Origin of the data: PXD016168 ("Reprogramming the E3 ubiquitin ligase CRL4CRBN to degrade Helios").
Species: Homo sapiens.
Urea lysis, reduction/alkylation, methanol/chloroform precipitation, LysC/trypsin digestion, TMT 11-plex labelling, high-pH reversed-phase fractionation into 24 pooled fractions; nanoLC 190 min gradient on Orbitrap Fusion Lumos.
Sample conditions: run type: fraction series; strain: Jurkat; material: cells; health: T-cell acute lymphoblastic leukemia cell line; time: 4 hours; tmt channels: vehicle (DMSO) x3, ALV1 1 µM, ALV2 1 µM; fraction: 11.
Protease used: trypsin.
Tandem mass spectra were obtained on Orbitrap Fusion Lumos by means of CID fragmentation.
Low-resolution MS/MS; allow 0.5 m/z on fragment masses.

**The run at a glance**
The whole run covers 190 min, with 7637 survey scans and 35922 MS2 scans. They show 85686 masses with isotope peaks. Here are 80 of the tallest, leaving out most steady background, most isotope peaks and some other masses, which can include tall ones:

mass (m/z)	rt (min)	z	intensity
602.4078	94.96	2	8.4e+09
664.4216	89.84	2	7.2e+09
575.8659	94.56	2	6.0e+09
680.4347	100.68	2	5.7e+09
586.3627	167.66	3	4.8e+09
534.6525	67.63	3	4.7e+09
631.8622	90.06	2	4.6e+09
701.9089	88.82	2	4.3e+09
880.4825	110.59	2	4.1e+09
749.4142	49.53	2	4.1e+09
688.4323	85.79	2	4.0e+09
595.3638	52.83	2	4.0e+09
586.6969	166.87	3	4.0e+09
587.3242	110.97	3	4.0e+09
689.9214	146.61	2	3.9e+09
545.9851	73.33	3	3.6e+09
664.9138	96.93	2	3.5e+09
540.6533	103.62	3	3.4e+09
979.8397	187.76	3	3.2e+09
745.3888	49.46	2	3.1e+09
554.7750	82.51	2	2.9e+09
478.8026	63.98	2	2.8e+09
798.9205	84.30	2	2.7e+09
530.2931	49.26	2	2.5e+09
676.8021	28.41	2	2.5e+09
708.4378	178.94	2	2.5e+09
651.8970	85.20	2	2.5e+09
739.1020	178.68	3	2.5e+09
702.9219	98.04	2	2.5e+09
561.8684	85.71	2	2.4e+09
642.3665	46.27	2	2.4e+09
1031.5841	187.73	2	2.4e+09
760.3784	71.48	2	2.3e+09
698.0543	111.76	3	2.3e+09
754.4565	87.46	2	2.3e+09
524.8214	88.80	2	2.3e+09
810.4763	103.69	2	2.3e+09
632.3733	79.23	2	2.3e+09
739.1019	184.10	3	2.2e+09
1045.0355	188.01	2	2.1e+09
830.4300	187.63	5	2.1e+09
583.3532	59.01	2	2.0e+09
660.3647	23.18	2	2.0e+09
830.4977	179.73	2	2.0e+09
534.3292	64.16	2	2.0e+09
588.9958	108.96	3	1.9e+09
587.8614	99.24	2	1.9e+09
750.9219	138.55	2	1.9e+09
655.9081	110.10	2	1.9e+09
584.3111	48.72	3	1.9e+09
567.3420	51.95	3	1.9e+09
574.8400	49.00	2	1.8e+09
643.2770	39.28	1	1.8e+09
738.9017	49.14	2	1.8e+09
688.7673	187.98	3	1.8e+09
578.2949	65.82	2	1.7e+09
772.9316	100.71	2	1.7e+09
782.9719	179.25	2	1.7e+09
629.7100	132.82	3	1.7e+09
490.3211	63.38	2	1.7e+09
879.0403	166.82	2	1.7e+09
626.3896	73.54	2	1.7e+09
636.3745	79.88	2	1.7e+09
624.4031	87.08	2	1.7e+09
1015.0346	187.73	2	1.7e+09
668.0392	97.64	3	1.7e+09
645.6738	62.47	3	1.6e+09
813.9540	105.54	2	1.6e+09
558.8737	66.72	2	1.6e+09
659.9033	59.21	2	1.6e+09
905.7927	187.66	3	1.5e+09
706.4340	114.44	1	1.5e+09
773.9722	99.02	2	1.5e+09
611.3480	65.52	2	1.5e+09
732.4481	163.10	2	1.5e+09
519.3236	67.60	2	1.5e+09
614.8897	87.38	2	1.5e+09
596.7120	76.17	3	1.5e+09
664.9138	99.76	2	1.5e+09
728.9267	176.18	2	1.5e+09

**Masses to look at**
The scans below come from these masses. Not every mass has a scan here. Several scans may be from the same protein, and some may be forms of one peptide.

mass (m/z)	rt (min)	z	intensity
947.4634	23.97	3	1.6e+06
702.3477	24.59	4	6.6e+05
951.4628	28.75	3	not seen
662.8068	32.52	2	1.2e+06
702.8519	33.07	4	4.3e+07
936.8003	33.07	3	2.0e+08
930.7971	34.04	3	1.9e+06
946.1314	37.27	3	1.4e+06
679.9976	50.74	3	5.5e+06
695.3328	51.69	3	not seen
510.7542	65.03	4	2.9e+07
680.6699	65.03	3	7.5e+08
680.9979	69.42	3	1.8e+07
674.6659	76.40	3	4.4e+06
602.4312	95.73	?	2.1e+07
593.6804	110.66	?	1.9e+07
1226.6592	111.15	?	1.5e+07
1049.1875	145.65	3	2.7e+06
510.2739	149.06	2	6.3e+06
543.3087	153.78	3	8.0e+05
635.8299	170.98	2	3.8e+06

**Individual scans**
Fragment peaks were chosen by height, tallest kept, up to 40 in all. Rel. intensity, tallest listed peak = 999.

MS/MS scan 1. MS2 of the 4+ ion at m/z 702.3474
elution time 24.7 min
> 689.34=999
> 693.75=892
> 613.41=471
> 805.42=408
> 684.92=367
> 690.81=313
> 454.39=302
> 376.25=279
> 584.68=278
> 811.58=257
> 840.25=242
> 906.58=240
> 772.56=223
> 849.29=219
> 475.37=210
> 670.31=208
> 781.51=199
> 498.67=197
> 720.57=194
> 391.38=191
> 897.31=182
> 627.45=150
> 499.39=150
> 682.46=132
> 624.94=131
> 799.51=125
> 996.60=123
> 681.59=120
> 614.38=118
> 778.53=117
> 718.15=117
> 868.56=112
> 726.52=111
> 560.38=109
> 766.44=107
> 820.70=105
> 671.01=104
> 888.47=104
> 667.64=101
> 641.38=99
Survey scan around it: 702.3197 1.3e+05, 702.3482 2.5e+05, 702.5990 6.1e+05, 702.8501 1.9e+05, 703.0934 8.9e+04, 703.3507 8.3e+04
Possible peptides:
- [TMT6plex]-APNTPASGANGDGSM[Oxidation]SQT[Dehydrated]QSGSTVK[TMT6plex] - 10%
- [TMT6plex]-APNTPASGANGDGS[Dehydrated]M[Oxidation]SQTQSGSTVK[TMT6plex] - 5%
- [TMT6plex]-APNTPASGANGDGSM[Oxidation]SQTQS[Dehydrated]GSTVK[TMT6plex] - 5%
- [TMT6plex]-APNTPASGANGDGSM[Oxidation]S[Dehydrated]QTQSGSTVK[TMT6plex] - 5%
- something unlisted - 75%
Fragments explained for the leading candidate: y1 = 376.25; y2 = 475.37; b4 = 613.41; b4 M+1 = 614.38; b13^2 = 670.31; a5 = 682.46; y11^2 = 690.81; y5 = 720.57; b15-H2O^2 = 778.53; b6 = 781.51; y14^2 = 820.70; y15^2 = 849.29; b7 = 868.56; b9 = 996.60

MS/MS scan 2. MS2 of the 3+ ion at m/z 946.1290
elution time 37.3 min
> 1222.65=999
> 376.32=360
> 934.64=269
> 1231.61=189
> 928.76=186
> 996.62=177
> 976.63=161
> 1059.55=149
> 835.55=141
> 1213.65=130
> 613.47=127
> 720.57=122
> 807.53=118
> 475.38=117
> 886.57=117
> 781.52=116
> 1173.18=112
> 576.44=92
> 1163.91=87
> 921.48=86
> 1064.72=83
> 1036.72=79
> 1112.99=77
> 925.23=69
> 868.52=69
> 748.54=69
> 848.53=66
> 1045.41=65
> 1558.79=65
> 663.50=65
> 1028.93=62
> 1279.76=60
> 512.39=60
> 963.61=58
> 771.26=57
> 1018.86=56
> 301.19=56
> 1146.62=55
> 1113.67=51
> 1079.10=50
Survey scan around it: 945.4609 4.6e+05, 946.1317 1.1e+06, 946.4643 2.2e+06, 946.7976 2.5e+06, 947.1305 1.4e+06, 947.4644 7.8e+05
Possible peptides:
- [TMT6plex]-APNTPASGANGDGSMSQTQS[Formyl]GSTVK[TMT6plex] - 60%
- [TMT6plex]-APNTPASGANGDGSMSQTQSGS[Formyl]TVK[TMT6plex] - 10%
- [TMT6plex]-APNTPASGANGDGSMS[Formyl]QTQSGSTVK[TMT6plex] - 5%
- [TMT6plex]-APNTPASGANGDGSMSQT[Formyl]QSGSTVK[TMT6plex] - 5%
- something unlisted - 20%
Fragments explained for the leading candidate: b1 = 301.19; y1 = 376.32; y2 = 475.38; b3 = 512.39; y3 = 576.44; b4 = 613.47; y4 = 663.50; y5 = 720.57; b6 = 781.52; y6 = 835.55; b7 = 868.52; b18-H2O^2 = 928.76; y7 = 963.61; b9 = 996.62; y8 = 1064.72; y10 = 1279.76

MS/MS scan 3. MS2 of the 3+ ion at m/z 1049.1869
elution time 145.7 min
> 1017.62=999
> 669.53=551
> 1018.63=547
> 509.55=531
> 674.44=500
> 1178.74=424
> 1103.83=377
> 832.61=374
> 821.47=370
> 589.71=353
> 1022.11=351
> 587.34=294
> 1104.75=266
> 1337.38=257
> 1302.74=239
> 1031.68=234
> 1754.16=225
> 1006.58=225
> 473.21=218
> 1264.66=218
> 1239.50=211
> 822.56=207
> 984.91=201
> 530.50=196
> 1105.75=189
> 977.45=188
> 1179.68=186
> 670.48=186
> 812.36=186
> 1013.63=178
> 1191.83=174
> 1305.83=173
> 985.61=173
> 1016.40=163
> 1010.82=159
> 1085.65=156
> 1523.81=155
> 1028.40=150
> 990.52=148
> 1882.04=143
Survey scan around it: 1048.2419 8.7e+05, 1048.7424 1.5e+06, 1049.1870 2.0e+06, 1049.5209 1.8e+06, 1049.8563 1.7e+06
Possible peptides:
- [TMT6plex]-VNLIYGTISDGC[Carbamidomethyl]TEQSC[Carbamidomethyl]PVM[Oxidation]SGGPK[TMT6plex] at M+1 - 95%
Peaks accounted for: y8^2 = 509.55; y3 = 530.50; y4 = 587.34; y9^2 = 589.71; b4 = 669.53; b4 M+1 = 670.48; y5 = 674.44; b13^2 or y13^2 = 812.36; y6 = 821.47; y6 M+1 = 822.56; b5 = 832.61; b16^2 = 984.91; b7 = 990.52; y8 = 1017.62; y8 M+1 = 1018.63; b8-H2O = 1085.65; b8 = 1103.83; b8 M+1 = 1104.75; y10 = 1264.66; b10 = 1305.83

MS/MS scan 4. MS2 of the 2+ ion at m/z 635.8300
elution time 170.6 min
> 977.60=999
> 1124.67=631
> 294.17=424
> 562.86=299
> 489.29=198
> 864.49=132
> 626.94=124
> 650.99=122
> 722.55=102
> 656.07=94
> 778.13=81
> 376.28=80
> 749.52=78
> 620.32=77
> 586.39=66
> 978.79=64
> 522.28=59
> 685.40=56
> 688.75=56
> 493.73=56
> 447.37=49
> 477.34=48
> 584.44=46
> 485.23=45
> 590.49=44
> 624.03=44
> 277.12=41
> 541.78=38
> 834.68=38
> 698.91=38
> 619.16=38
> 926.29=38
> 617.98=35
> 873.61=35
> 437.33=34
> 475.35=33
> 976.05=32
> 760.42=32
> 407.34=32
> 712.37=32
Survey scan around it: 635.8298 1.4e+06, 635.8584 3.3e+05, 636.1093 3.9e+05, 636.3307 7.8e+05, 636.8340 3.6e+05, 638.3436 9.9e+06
Possible peptides:
- [TMT6plex]-DQIYDIFQ - 99%
Peaks accounted for: y2-NH3 = 277.12; y2 = 294.17; y3 = 407.34; y4 = 522.28; b3 = 586.39; precursor-H2O^2 = 626.94; y5 = 685.40; b4 = 749.52; b5 = 864.49; b6 = 977.60; b6 M+1 = 978.79; b7 = 1124.67

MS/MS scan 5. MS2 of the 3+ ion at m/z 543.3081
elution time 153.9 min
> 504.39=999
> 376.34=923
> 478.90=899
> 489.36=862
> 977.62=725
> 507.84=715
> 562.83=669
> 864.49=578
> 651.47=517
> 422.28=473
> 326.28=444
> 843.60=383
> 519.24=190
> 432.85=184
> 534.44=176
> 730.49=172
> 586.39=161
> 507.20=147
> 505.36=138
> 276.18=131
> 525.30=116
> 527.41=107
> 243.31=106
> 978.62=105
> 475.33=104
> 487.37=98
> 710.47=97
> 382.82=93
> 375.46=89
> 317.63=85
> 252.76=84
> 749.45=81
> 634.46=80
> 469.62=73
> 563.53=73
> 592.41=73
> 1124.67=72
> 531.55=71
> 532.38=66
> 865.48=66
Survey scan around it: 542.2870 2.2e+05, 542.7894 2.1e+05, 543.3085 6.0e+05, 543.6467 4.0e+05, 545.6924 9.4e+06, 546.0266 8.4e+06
Compared with scan 4, this peptide measures about 357.26 Da heavier. Shared peaks include that scan's b3, b4, b5, b6 and b7. Moved by the same mass: that scan's y2 to 651.47 (y3 here).
Possible peptides:
- [TMT6plex]-DQIYDIFQK[TMT6plex] - 99%
Peaks accounted for: y2^2 = 252.76; y3^2 = 326.28; b4^2 = 375.46; y1 = 376.34; y4^2 = 382.82; b5^2 = 432.85; y2-NH3 = 487.37; b6^2 = 489.36; y2 = 504.39; y2 M+1 = 505.36; b7^2 = 562.83; b3 = 586.39; y3-NH3 = 634.46; y3 = 651.47; b4 = 749.45; b5 = 864.49; b5 M+1 = 865.48; b6 = 977.62; b6 M+1 = 978.62; b7 = 1124.67

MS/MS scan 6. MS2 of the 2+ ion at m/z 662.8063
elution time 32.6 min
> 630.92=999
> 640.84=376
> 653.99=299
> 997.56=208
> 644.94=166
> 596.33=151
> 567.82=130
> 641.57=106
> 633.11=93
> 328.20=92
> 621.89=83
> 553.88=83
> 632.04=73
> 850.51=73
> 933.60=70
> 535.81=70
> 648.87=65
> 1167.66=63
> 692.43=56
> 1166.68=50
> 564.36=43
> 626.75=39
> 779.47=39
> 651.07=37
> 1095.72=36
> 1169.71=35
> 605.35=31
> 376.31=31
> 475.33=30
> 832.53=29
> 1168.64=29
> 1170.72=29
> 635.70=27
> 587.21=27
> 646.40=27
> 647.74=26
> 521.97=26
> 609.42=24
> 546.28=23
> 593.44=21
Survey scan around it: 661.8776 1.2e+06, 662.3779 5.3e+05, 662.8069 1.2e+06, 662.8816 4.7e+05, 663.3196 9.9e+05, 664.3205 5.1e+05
Possible peptides:
- [TMT6plex]-DFTVSAM[Oxidation]HGD - 99%
Peaks accounted for: y3 = 328.20; y5 = 546.28; b8^2 = 567.82; b3 = 593.44; b9^2 = 596.33; y6 = 633.11; precursor-H2O^2 = 653.99; b4 = 692.43; b5 = 779.47; b6-H2O = 832.53; b6 = 850.51; b7 = 997.56

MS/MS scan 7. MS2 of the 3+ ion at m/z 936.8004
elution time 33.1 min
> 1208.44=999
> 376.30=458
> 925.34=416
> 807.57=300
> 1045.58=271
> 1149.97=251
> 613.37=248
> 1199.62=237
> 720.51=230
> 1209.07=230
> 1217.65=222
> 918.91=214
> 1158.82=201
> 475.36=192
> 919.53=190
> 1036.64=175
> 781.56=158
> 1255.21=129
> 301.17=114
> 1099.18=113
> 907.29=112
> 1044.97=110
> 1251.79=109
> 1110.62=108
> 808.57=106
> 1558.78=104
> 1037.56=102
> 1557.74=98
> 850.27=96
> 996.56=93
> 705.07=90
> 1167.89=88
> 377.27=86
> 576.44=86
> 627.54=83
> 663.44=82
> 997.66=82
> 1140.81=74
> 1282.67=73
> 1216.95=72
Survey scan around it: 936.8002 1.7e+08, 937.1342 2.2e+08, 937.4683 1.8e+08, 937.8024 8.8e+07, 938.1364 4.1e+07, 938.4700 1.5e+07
Possible peptides:
- [TMT6plex]-APNTPASGANGDGSMSQTQSGSTVK[TMT6plex] - 99%
Peaks accounted for: b1 = 301.17; y1 = 376.30; y1 M+1 = 377.27; y2 = 475.36; y3 = 576.44; b4 = 613.37; y4 = 663.44; b14-H2O^2 = 705.07; y5 = 720.51; b6 = 781.56; y6 = 807.57; y6 M+1 = 808.57; y15^2 = 850.27; y16^2 = 907.29; b8 = 925.34; b9 = 996.56; y8 = 1036.64; y8 M+1 = 1037.56; b20^2 = 1044.97; b10 = 1110.62; y22-NH3^2 = 1140.81; b23-H2O^2 = 1158.82; b23^2 = 1167.89; b24-H2O^2 = 1208.44; b24^2 = 1216.95; y10 = 1251.79; b12 = 1282.67; b15 = 1557.74; b15 M+1 = 1558.78

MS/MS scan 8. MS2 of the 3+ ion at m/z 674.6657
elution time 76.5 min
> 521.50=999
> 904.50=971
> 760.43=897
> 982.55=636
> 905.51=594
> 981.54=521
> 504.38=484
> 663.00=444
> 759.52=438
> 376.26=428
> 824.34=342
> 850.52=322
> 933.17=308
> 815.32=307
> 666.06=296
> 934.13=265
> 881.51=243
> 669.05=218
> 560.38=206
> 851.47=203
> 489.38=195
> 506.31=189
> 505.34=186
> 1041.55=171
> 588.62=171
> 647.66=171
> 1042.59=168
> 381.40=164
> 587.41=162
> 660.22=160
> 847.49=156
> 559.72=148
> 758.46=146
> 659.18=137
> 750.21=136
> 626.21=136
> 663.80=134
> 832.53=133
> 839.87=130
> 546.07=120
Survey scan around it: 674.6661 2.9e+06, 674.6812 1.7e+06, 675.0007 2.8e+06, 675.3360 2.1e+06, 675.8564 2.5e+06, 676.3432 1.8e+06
Possible peptides:
- [TMT6plex]-DFTVSAMHGD[Dehydrated]MDQK[TMT6plex] - 80%
- [TMT6plex]-DFTVSAMHGDMD[Dehydrated]QK[TMT6plex] - 10%
Fragments explained for the leading candidate: y1 = 376.26; y2 = 504.38; y2 M+1 = 505.34; y7^2 = 521.50; b9^2 = 588.62; y10^2 = 666.06; precursor-H2O^3 = 669.05; b13^2 = 824.34; b6-H2O = 832.53; y13^2 = 839.87; y5 = 847.49; b6 = 850.52; b6 M+1 = 851.47; y6 = 904.50; y6 M+1 = 905.51; b7 = 981.54; y7 = 1041.55

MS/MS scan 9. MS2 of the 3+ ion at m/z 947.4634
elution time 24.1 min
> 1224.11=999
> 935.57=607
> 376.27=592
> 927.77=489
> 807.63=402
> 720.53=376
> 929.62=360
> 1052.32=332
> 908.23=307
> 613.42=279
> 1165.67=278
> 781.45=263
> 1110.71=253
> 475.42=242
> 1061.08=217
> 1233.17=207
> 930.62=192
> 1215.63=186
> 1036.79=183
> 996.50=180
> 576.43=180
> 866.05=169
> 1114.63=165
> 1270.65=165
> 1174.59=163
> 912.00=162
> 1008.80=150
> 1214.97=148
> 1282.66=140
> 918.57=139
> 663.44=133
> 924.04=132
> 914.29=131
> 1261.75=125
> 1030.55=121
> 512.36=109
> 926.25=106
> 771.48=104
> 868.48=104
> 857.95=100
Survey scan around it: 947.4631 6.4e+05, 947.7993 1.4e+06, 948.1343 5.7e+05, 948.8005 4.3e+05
Compared with scan 7, the neutral mass is about 31.99 Da heavier. The peaks in common include scan 7's b12, y1, y2, y3, y4, y5, y6 and y8. Shifted by that mass, divided by the ion's charge: that scan's b20^2 to 1061.08, b24^2 to 1233.17, y15^2 to 866.05.
Possible peptides:
- [TMT6plex]-APNTPASGANGDGSM[Dioxidation]SQTQSGSTVK[TMT6plex] - 85%
- something unlisted - 15%
Peaks accounted for: y1 = 376.27; y2 = 475.42; b3 = 512.36; y3 = 576.43; b4 = 613.42; y4 = 663.44; y5 = 720.53; b6 = 781.45; y6 = 807.63; y15^2 = 866.05; b7 = 868.48; y7-NH3 = 918.57; y7 = 935.57; b9 = 996.50; b19-H2O^2 = 1008.80; y19^2 = 1030.55; y8 = 1036.79; b20-H2O^2 = 1052.32; b20^2 = 1061.08; b10 = 1110.71; y21^2 = 1114.63; b23-H2O^2 = 1174.59; b24-H2O^2 = 1224.11; b24^2 = 1233.17; y24-H2O^2 = 1261.75; y24^2 = 1270.65; b12 = 1282.66

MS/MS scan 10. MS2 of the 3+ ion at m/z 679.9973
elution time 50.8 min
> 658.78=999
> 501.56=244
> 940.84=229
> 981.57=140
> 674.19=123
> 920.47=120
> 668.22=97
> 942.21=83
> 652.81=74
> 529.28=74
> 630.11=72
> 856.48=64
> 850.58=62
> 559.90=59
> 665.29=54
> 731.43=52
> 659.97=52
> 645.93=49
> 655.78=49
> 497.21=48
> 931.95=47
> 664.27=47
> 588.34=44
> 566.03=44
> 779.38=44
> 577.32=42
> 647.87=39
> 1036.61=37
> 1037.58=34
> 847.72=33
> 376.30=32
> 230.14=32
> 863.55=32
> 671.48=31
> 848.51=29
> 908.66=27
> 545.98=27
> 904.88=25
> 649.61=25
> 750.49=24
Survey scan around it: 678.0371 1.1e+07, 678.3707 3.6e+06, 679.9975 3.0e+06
Possible peptides:
- [TMT6plex]-DFTVSAMHGDM[Oxidation]D[Dehydrated]QK[TMT6plex] - 75%
- [TMT6plex]-DFTVSAMHGD[Dehydrated]M[Oxidation]DQK[TMT6plex] - 10%
Fragments explained for the leading candidate: y1 = 376.30; y7^2 = 529.28; b9^2 = 588.34; b10^2 = 645.93; y4-NH3 = 731.43; b5 = 779.38; y13^2 = 847.72; b6 = 850.58; y5 = 863.55; y6 = 920.47; b7 = 981.57

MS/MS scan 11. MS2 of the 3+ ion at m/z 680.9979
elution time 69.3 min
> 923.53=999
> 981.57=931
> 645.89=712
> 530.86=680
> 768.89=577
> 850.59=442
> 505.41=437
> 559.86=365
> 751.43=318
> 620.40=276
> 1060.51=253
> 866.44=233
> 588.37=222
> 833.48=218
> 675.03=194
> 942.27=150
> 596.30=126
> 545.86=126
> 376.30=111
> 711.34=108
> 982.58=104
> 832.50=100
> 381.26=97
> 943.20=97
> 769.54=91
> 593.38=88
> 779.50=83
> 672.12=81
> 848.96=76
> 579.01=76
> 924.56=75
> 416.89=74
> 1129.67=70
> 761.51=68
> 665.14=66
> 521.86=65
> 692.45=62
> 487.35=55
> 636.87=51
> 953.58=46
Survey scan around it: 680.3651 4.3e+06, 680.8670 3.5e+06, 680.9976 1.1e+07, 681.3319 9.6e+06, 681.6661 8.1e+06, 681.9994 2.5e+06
Against scan 6, the neutral mass is about 716.37 Da heavier. The peaks in common include scan 6's b3, b4, b5 and b6.
Possible peptides:
- [TMT6plex]-DFTVSAMHGDMDQ[Deamidated]K[TMT6plex] - 99%
Peaks accounted for: y1 = 376.30; y2-H2O = 487.35; y2 = 505.41; y7-H2O^2 = 521.86; y7^2 = 530.86; b8^2 = 559.86; b9^2 = 588.37; b3 = 593.38; y8^2 = 596.30; y3 = 620.40; b10-H2O^2 = 636.87; b10^2 = 645.89; b4 = 692.45; b11^2 = 711.34; y4 = 751.43; b5-H2O = 761.51; b12^2 = 768.89; b5 = 779.50; b6-H2O = 832.50; b13^2 = 833.48; y13^2 = 848.96; b6 = 850.59; y5 = 866.44; y6 = 923.53; y6 M+1 = 924.56; a7 = 953.58; b7 = 981.57; b7 M+1 = 982.58; y7 = 1060.51

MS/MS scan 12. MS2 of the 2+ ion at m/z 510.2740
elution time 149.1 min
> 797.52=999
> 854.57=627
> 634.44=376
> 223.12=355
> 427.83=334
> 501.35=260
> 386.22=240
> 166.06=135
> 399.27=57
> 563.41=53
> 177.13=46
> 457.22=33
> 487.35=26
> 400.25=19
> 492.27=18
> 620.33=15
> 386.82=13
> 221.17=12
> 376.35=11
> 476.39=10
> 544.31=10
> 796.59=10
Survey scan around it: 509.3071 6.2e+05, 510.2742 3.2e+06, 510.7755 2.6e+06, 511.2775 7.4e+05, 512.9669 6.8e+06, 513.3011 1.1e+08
Possible peptides:
- [TMT6plex]-GIYAYGF - 99%
Peaks accounted for: y1 = 166.06; y2 = 223.12; y3 = 386.22; y4 = 457.22; precursor-H2O^2 = 501.35; b3 = 563.41; b4 = 634.44; b5 = 797.52; b6 = 854.57

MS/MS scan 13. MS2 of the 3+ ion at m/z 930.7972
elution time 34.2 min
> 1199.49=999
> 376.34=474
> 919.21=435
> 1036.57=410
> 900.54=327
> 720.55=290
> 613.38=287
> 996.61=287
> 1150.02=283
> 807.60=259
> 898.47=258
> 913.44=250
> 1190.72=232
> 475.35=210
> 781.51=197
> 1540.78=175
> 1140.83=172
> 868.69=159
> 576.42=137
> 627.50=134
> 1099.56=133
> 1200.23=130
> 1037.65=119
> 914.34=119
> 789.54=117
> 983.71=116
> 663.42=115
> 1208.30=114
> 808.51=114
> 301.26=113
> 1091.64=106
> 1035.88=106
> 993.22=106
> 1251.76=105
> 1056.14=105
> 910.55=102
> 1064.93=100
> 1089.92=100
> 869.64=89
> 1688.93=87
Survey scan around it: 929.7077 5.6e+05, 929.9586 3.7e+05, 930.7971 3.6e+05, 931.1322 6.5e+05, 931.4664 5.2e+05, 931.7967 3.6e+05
Relative to scan 7, the neutral mass is about 18.01 Da lighter. Shared peaks include that scan's y1, y2, y3, y4, y5, y6, y8 and y10. Moved by the same mass, divided by the ion's charge: scan 7's b20^2 to 1035.88, b24^2 to 1208.30.
Possible peptides:
- [TMT6plex]-APNTPASGANGD[Dehydrated]GSMSQTQSGSTVK[TMT6plex] - 50%
- [TMT6plex]-APNTPASGANGDGS[Dehydrated]MSQTQSGSTVK[TMT6plex] - 25%
- [TMT6plex]-APNTPASGANGDGSMS[Dehydrated]QTQSGSTVK[TMT6plex] - 5%
- something unlisted - 20%
Fragments explained for the leading candidate: b1 = 301.26; y1 = 376.34; y2 = 475.35; y3 = 576.42; b4 = 613.38; y4 = 663.42; y5 = 720.55; b6 = 781.51; y6-H2O = 789.54; y6 = 807.60; y6 M+1 = 808.51; b19-H2O^2 = 983.71; b9 = 996.61; b20^2 = 1035.88; y8 = 1036.57; y8 M+1 = 1037.65; b21^2 = 1064.93; y21^2 = 1089.92; b24-H2O^2 = 1199.49; b24^2 = 1208.30; y10 = 1251.76

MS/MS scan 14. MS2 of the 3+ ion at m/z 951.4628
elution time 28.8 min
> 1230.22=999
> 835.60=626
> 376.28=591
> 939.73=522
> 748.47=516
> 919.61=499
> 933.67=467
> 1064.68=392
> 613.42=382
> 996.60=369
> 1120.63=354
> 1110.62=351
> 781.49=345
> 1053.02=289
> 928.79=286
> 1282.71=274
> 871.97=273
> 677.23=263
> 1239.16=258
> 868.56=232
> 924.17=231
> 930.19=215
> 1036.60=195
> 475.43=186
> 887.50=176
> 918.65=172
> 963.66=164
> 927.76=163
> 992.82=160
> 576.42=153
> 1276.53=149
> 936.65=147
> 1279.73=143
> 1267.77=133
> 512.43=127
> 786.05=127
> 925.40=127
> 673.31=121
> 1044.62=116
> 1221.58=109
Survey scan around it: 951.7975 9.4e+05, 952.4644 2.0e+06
Against scan 7, the neutral mass is about 43.99 Da heavier. Recurring here: that scan's b4, b6, b9, b10, b12, y1, y2 and y3. Shifted by that mass, divided by the ion's charge: scan 7's b24^2 to 1239.16, y15^2 to 871.97.
Possible peptides:
- [TMT6plex]-APNTPASGANGDGSM[Oxidation]SQTQSGS[Formyl]TVK[TMT6plex] - 80%
- [TMT6plex]-APNTPASGANGDGSM[Oxidation]SQTQSGST[Formyl]VK[TMT6plex] - 10%
Fragments explained for the leading candidate: y1 = 376.28; y2 = 475.43; b3 = 512.43; y3 = 576.42; b4 = 613.42; y5 = 748.47; b6 = 781.49; y13^2 = 786.05; y6 = 835.60; b7 = 868.56; y15^2 = 871.97; b18-H2O^2 = 936.65; y7 = 963.66; b9 = 996.60; y19^2 = 1036.60; b20^2 = 1053.02; y8 = 1064.68; b10 = 1110.62; y21^2 = 1120.63; b24-H2O^2 = 1230.22; b24^2 = 1239.16; y24-H2O^2 = 1267.77; y24^2 = 1276.53; y10 = 1279.73; b12 = 1282.71

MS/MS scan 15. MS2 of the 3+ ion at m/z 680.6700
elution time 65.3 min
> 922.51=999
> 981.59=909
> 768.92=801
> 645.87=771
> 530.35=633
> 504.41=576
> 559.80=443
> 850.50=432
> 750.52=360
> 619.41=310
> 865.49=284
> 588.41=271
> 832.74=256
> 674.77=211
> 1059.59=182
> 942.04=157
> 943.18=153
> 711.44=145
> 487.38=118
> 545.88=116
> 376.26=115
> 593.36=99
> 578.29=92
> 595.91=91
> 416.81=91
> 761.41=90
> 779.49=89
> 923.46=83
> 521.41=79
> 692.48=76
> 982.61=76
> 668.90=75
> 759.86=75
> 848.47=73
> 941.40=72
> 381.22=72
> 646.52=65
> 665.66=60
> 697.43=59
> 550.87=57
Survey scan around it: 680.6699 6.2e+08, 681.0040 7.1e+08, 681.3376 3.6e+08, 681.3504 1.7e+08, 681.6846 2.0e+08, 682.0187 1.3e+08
Relative to scan 11, the neutral mass is about 0.98 Da lighter. Shared peaks include scan 11's b7, b8^2, b9^2, b10^2, b11^2, b12^2, y1 and y8^2.
Possible peptides:
- [TMT6plex]-DFTVSAMHGDMDQK[TMT6plex] - 99%
Peaks accounted for: y1 = 376.26; y2-NH3 = 487.38; y2 = 504.41; y7-H2O^2 = 521.41; y7^2 = 530.35; b8-H2O^2 = 550.87; b8^2 = 559.80; b9^2 = 588.41; b3 = 593.36; y8^2 = 595.91; y3 = 619.41; b10^2 = 645.87; b4 = 692.48; b11^2 = 711.44; y4 = 750.52; b12-H2O^2 = 759.86; b5-H2O = 761.41; b12^2 = 768.92; b5 = 779.49; b13^2 = 832.74; b6 = 850.50; y5 = 865.49; y6 = 922.51; y6 M+1 = 923.46; b7 = 981.59; b7 M+1 = 982.61; y7 = 1059.59

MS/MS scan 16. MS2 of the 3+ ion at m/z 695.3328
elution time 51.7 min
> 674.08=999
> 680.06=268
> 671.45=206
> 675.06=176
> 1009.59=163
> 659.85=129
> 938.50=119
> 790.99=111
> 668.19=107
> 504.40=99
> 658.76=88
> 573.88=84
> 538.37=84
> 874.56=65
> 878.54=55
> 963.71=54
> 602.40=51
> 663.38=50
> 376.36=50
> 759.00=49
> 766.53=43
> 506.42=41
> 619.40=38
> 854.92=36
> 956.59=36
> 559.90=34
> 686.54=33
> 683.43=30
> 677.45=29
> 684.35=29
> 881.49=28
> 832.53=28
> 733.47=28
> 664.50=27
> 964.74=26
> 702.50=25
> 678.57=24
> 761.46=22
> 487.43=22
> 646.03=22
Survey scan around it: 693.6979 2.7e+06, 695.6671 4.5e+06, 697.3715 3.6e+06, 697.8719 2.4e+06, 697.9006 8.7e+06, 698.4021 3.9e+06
Against scan 15, the neutral mass is about 43.99 Da heavier. The peaks in common include scan 15's y1, y2 and y3. Moved by the same mass, divided by the ion's charge: that scan's b11^2 to 733.47, b12^2 to 790.99, b13^2 to 854.92.
Possible peptides:
- [TMT6plex]-DFT[Formyl]VSAMHGDM[Oxidation]DQK[TMT6plex] - 50%
- [TMT6plex]-DFTVS[Formyl]AMHGDM[Oxidation]DQK[TMT6plex] - 30%
- something unlisted - 20%
Fragments explained for the leading candidate: y1 = 376.36; y2-NH3 = 487.43; y2 = 504.40; y7^2 = 538.37; b8^2 = 573.88; y3 = 619.40; b10^2 = 659.85; y10-H2O^2 = 674.08; b4-H2O = 702.50; b11^2 = 733.47; y4 = 766.53; b12^2 = 790.99; b13^2 = 854.92; b6 = 878.54; y5 = 881.49; y6 = 938.50; b7 = 1009.59

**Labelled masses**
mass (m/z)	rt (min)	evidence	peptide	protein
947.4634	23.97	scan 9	[TMT6plex]-APNTPASGANGDGSM[Dioxidation]SQTQSGSTVK[TMT6plex]	Protease 1 (P15636) of Achromobacter lyticus, a contaminant
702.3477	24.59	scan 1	[TMT6plex]-APNTPASGANGDGSM[Oxidation]SQT[Dehydrated]QSGSTVK[TMT6plex] (only a guess)	Protease 1 (P15636) of Achromobacter lyticus, a contaminant, if the peptide is right
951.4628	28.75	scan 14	[TMT6plex]-APNTPASGANGDGSM[Oxidation]SQTQSGS[Formyl]TVK[TMT6plex] (site uncertain)	Protease 1 (P15636) of Achromobacter lyticus, a contaminant
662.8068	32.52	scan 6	[TMT6plex]-DFTVSAM[Oxidation]HGD	EIF4A1
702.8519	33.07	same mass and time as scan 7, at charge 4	[TMT6plex]-APNTPASGANGDGSMSQTQSGSTVK[TMT6plex]	Protease 1 (P15636) of Achromobacter lyticus, a contaminant
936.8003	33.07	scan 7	[TMT6plex]-APNTPASGANGDGSMSQTQSGSTVK[TMT6plex]	Protease 1 (P15636) of Achromobacter lyticus, a contaminant
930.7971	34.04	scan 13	[TMT6plex]-APNTPASGANGD[Dehydrated]GSMSQTQSGSTVK[TMT6plex] (site uncertain)	Protease 1 (P15636) of Achromobacter lyticus, a contaminant
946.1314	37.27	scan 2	[TMT6plex]-APNTPASGANGDGSMSQTQS[Formyl]GSTVK[TMT6plex] (site uncertain)	Protease 1 (P15636) of Achromobacter lyticus, a contaminant
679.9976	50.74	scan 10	[TMT6plex]-DFTVSAMHGDM[Oxidation]D[Dehydrated]QK[TMT6plex] (site uncertain)	EIF4A1
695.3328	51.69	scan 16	[TMT6plex]-DFT[Formyl]VSAMHGDM[Oxidation]DQK[TMT6plex] (site uncertain)	EIF4A1
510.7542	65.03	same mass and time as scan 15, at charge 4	[TMT6plex]-DFTVSAMHGDMDQK[TMT6plex]	EIF4A1
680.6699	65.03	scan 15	[TMT6plex]-DFTVSAMHGDMDQK[TMT6plex]	EIF4A1
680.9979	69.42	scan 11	[TMT6plex]-DFTVSAMHGDMDQ[Deamidated]K[TMT6plex]	EIF4A1
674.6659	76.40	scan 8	[TMT6plex]-DFTVSAMHGD[Dehydrated]MDQK[TMT6plex] (site uncertain)	EIF4A1
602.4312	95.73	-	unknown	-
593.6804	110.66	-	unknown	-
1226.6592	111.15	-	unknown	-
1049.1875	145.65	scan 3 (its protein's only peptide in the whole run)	[TMT6plex]-VNLIYGTISDGC[Carbamidomethyl]TEQSC[Carbamidomethyl]PVM[Oxidation]SGGPK[TMT6plex] at M+1	MOB3A (rests on one peptide)
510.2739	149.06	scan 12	[TMT6plex]-GIYAYGF	EIF4A1 (or a close relative)
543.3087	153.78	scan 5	[TMT6plex]-DQIYDIFQK[TMT6plex]	EIF4A1
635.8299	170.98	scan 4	[TMT6plex]-DQIYDIFQ	EIF4A1

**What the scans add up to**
- Scans 4, 5, 6, 8, 10, 11, 12, 15 and 16: 5 peptides of Eukaryotic initiation factor 4A-I (EIF4A1, P60842). These scans cover residues 46-52, 194-202 and 296-309 of its 406 residues. 1 of the peptides could also come from a close relative.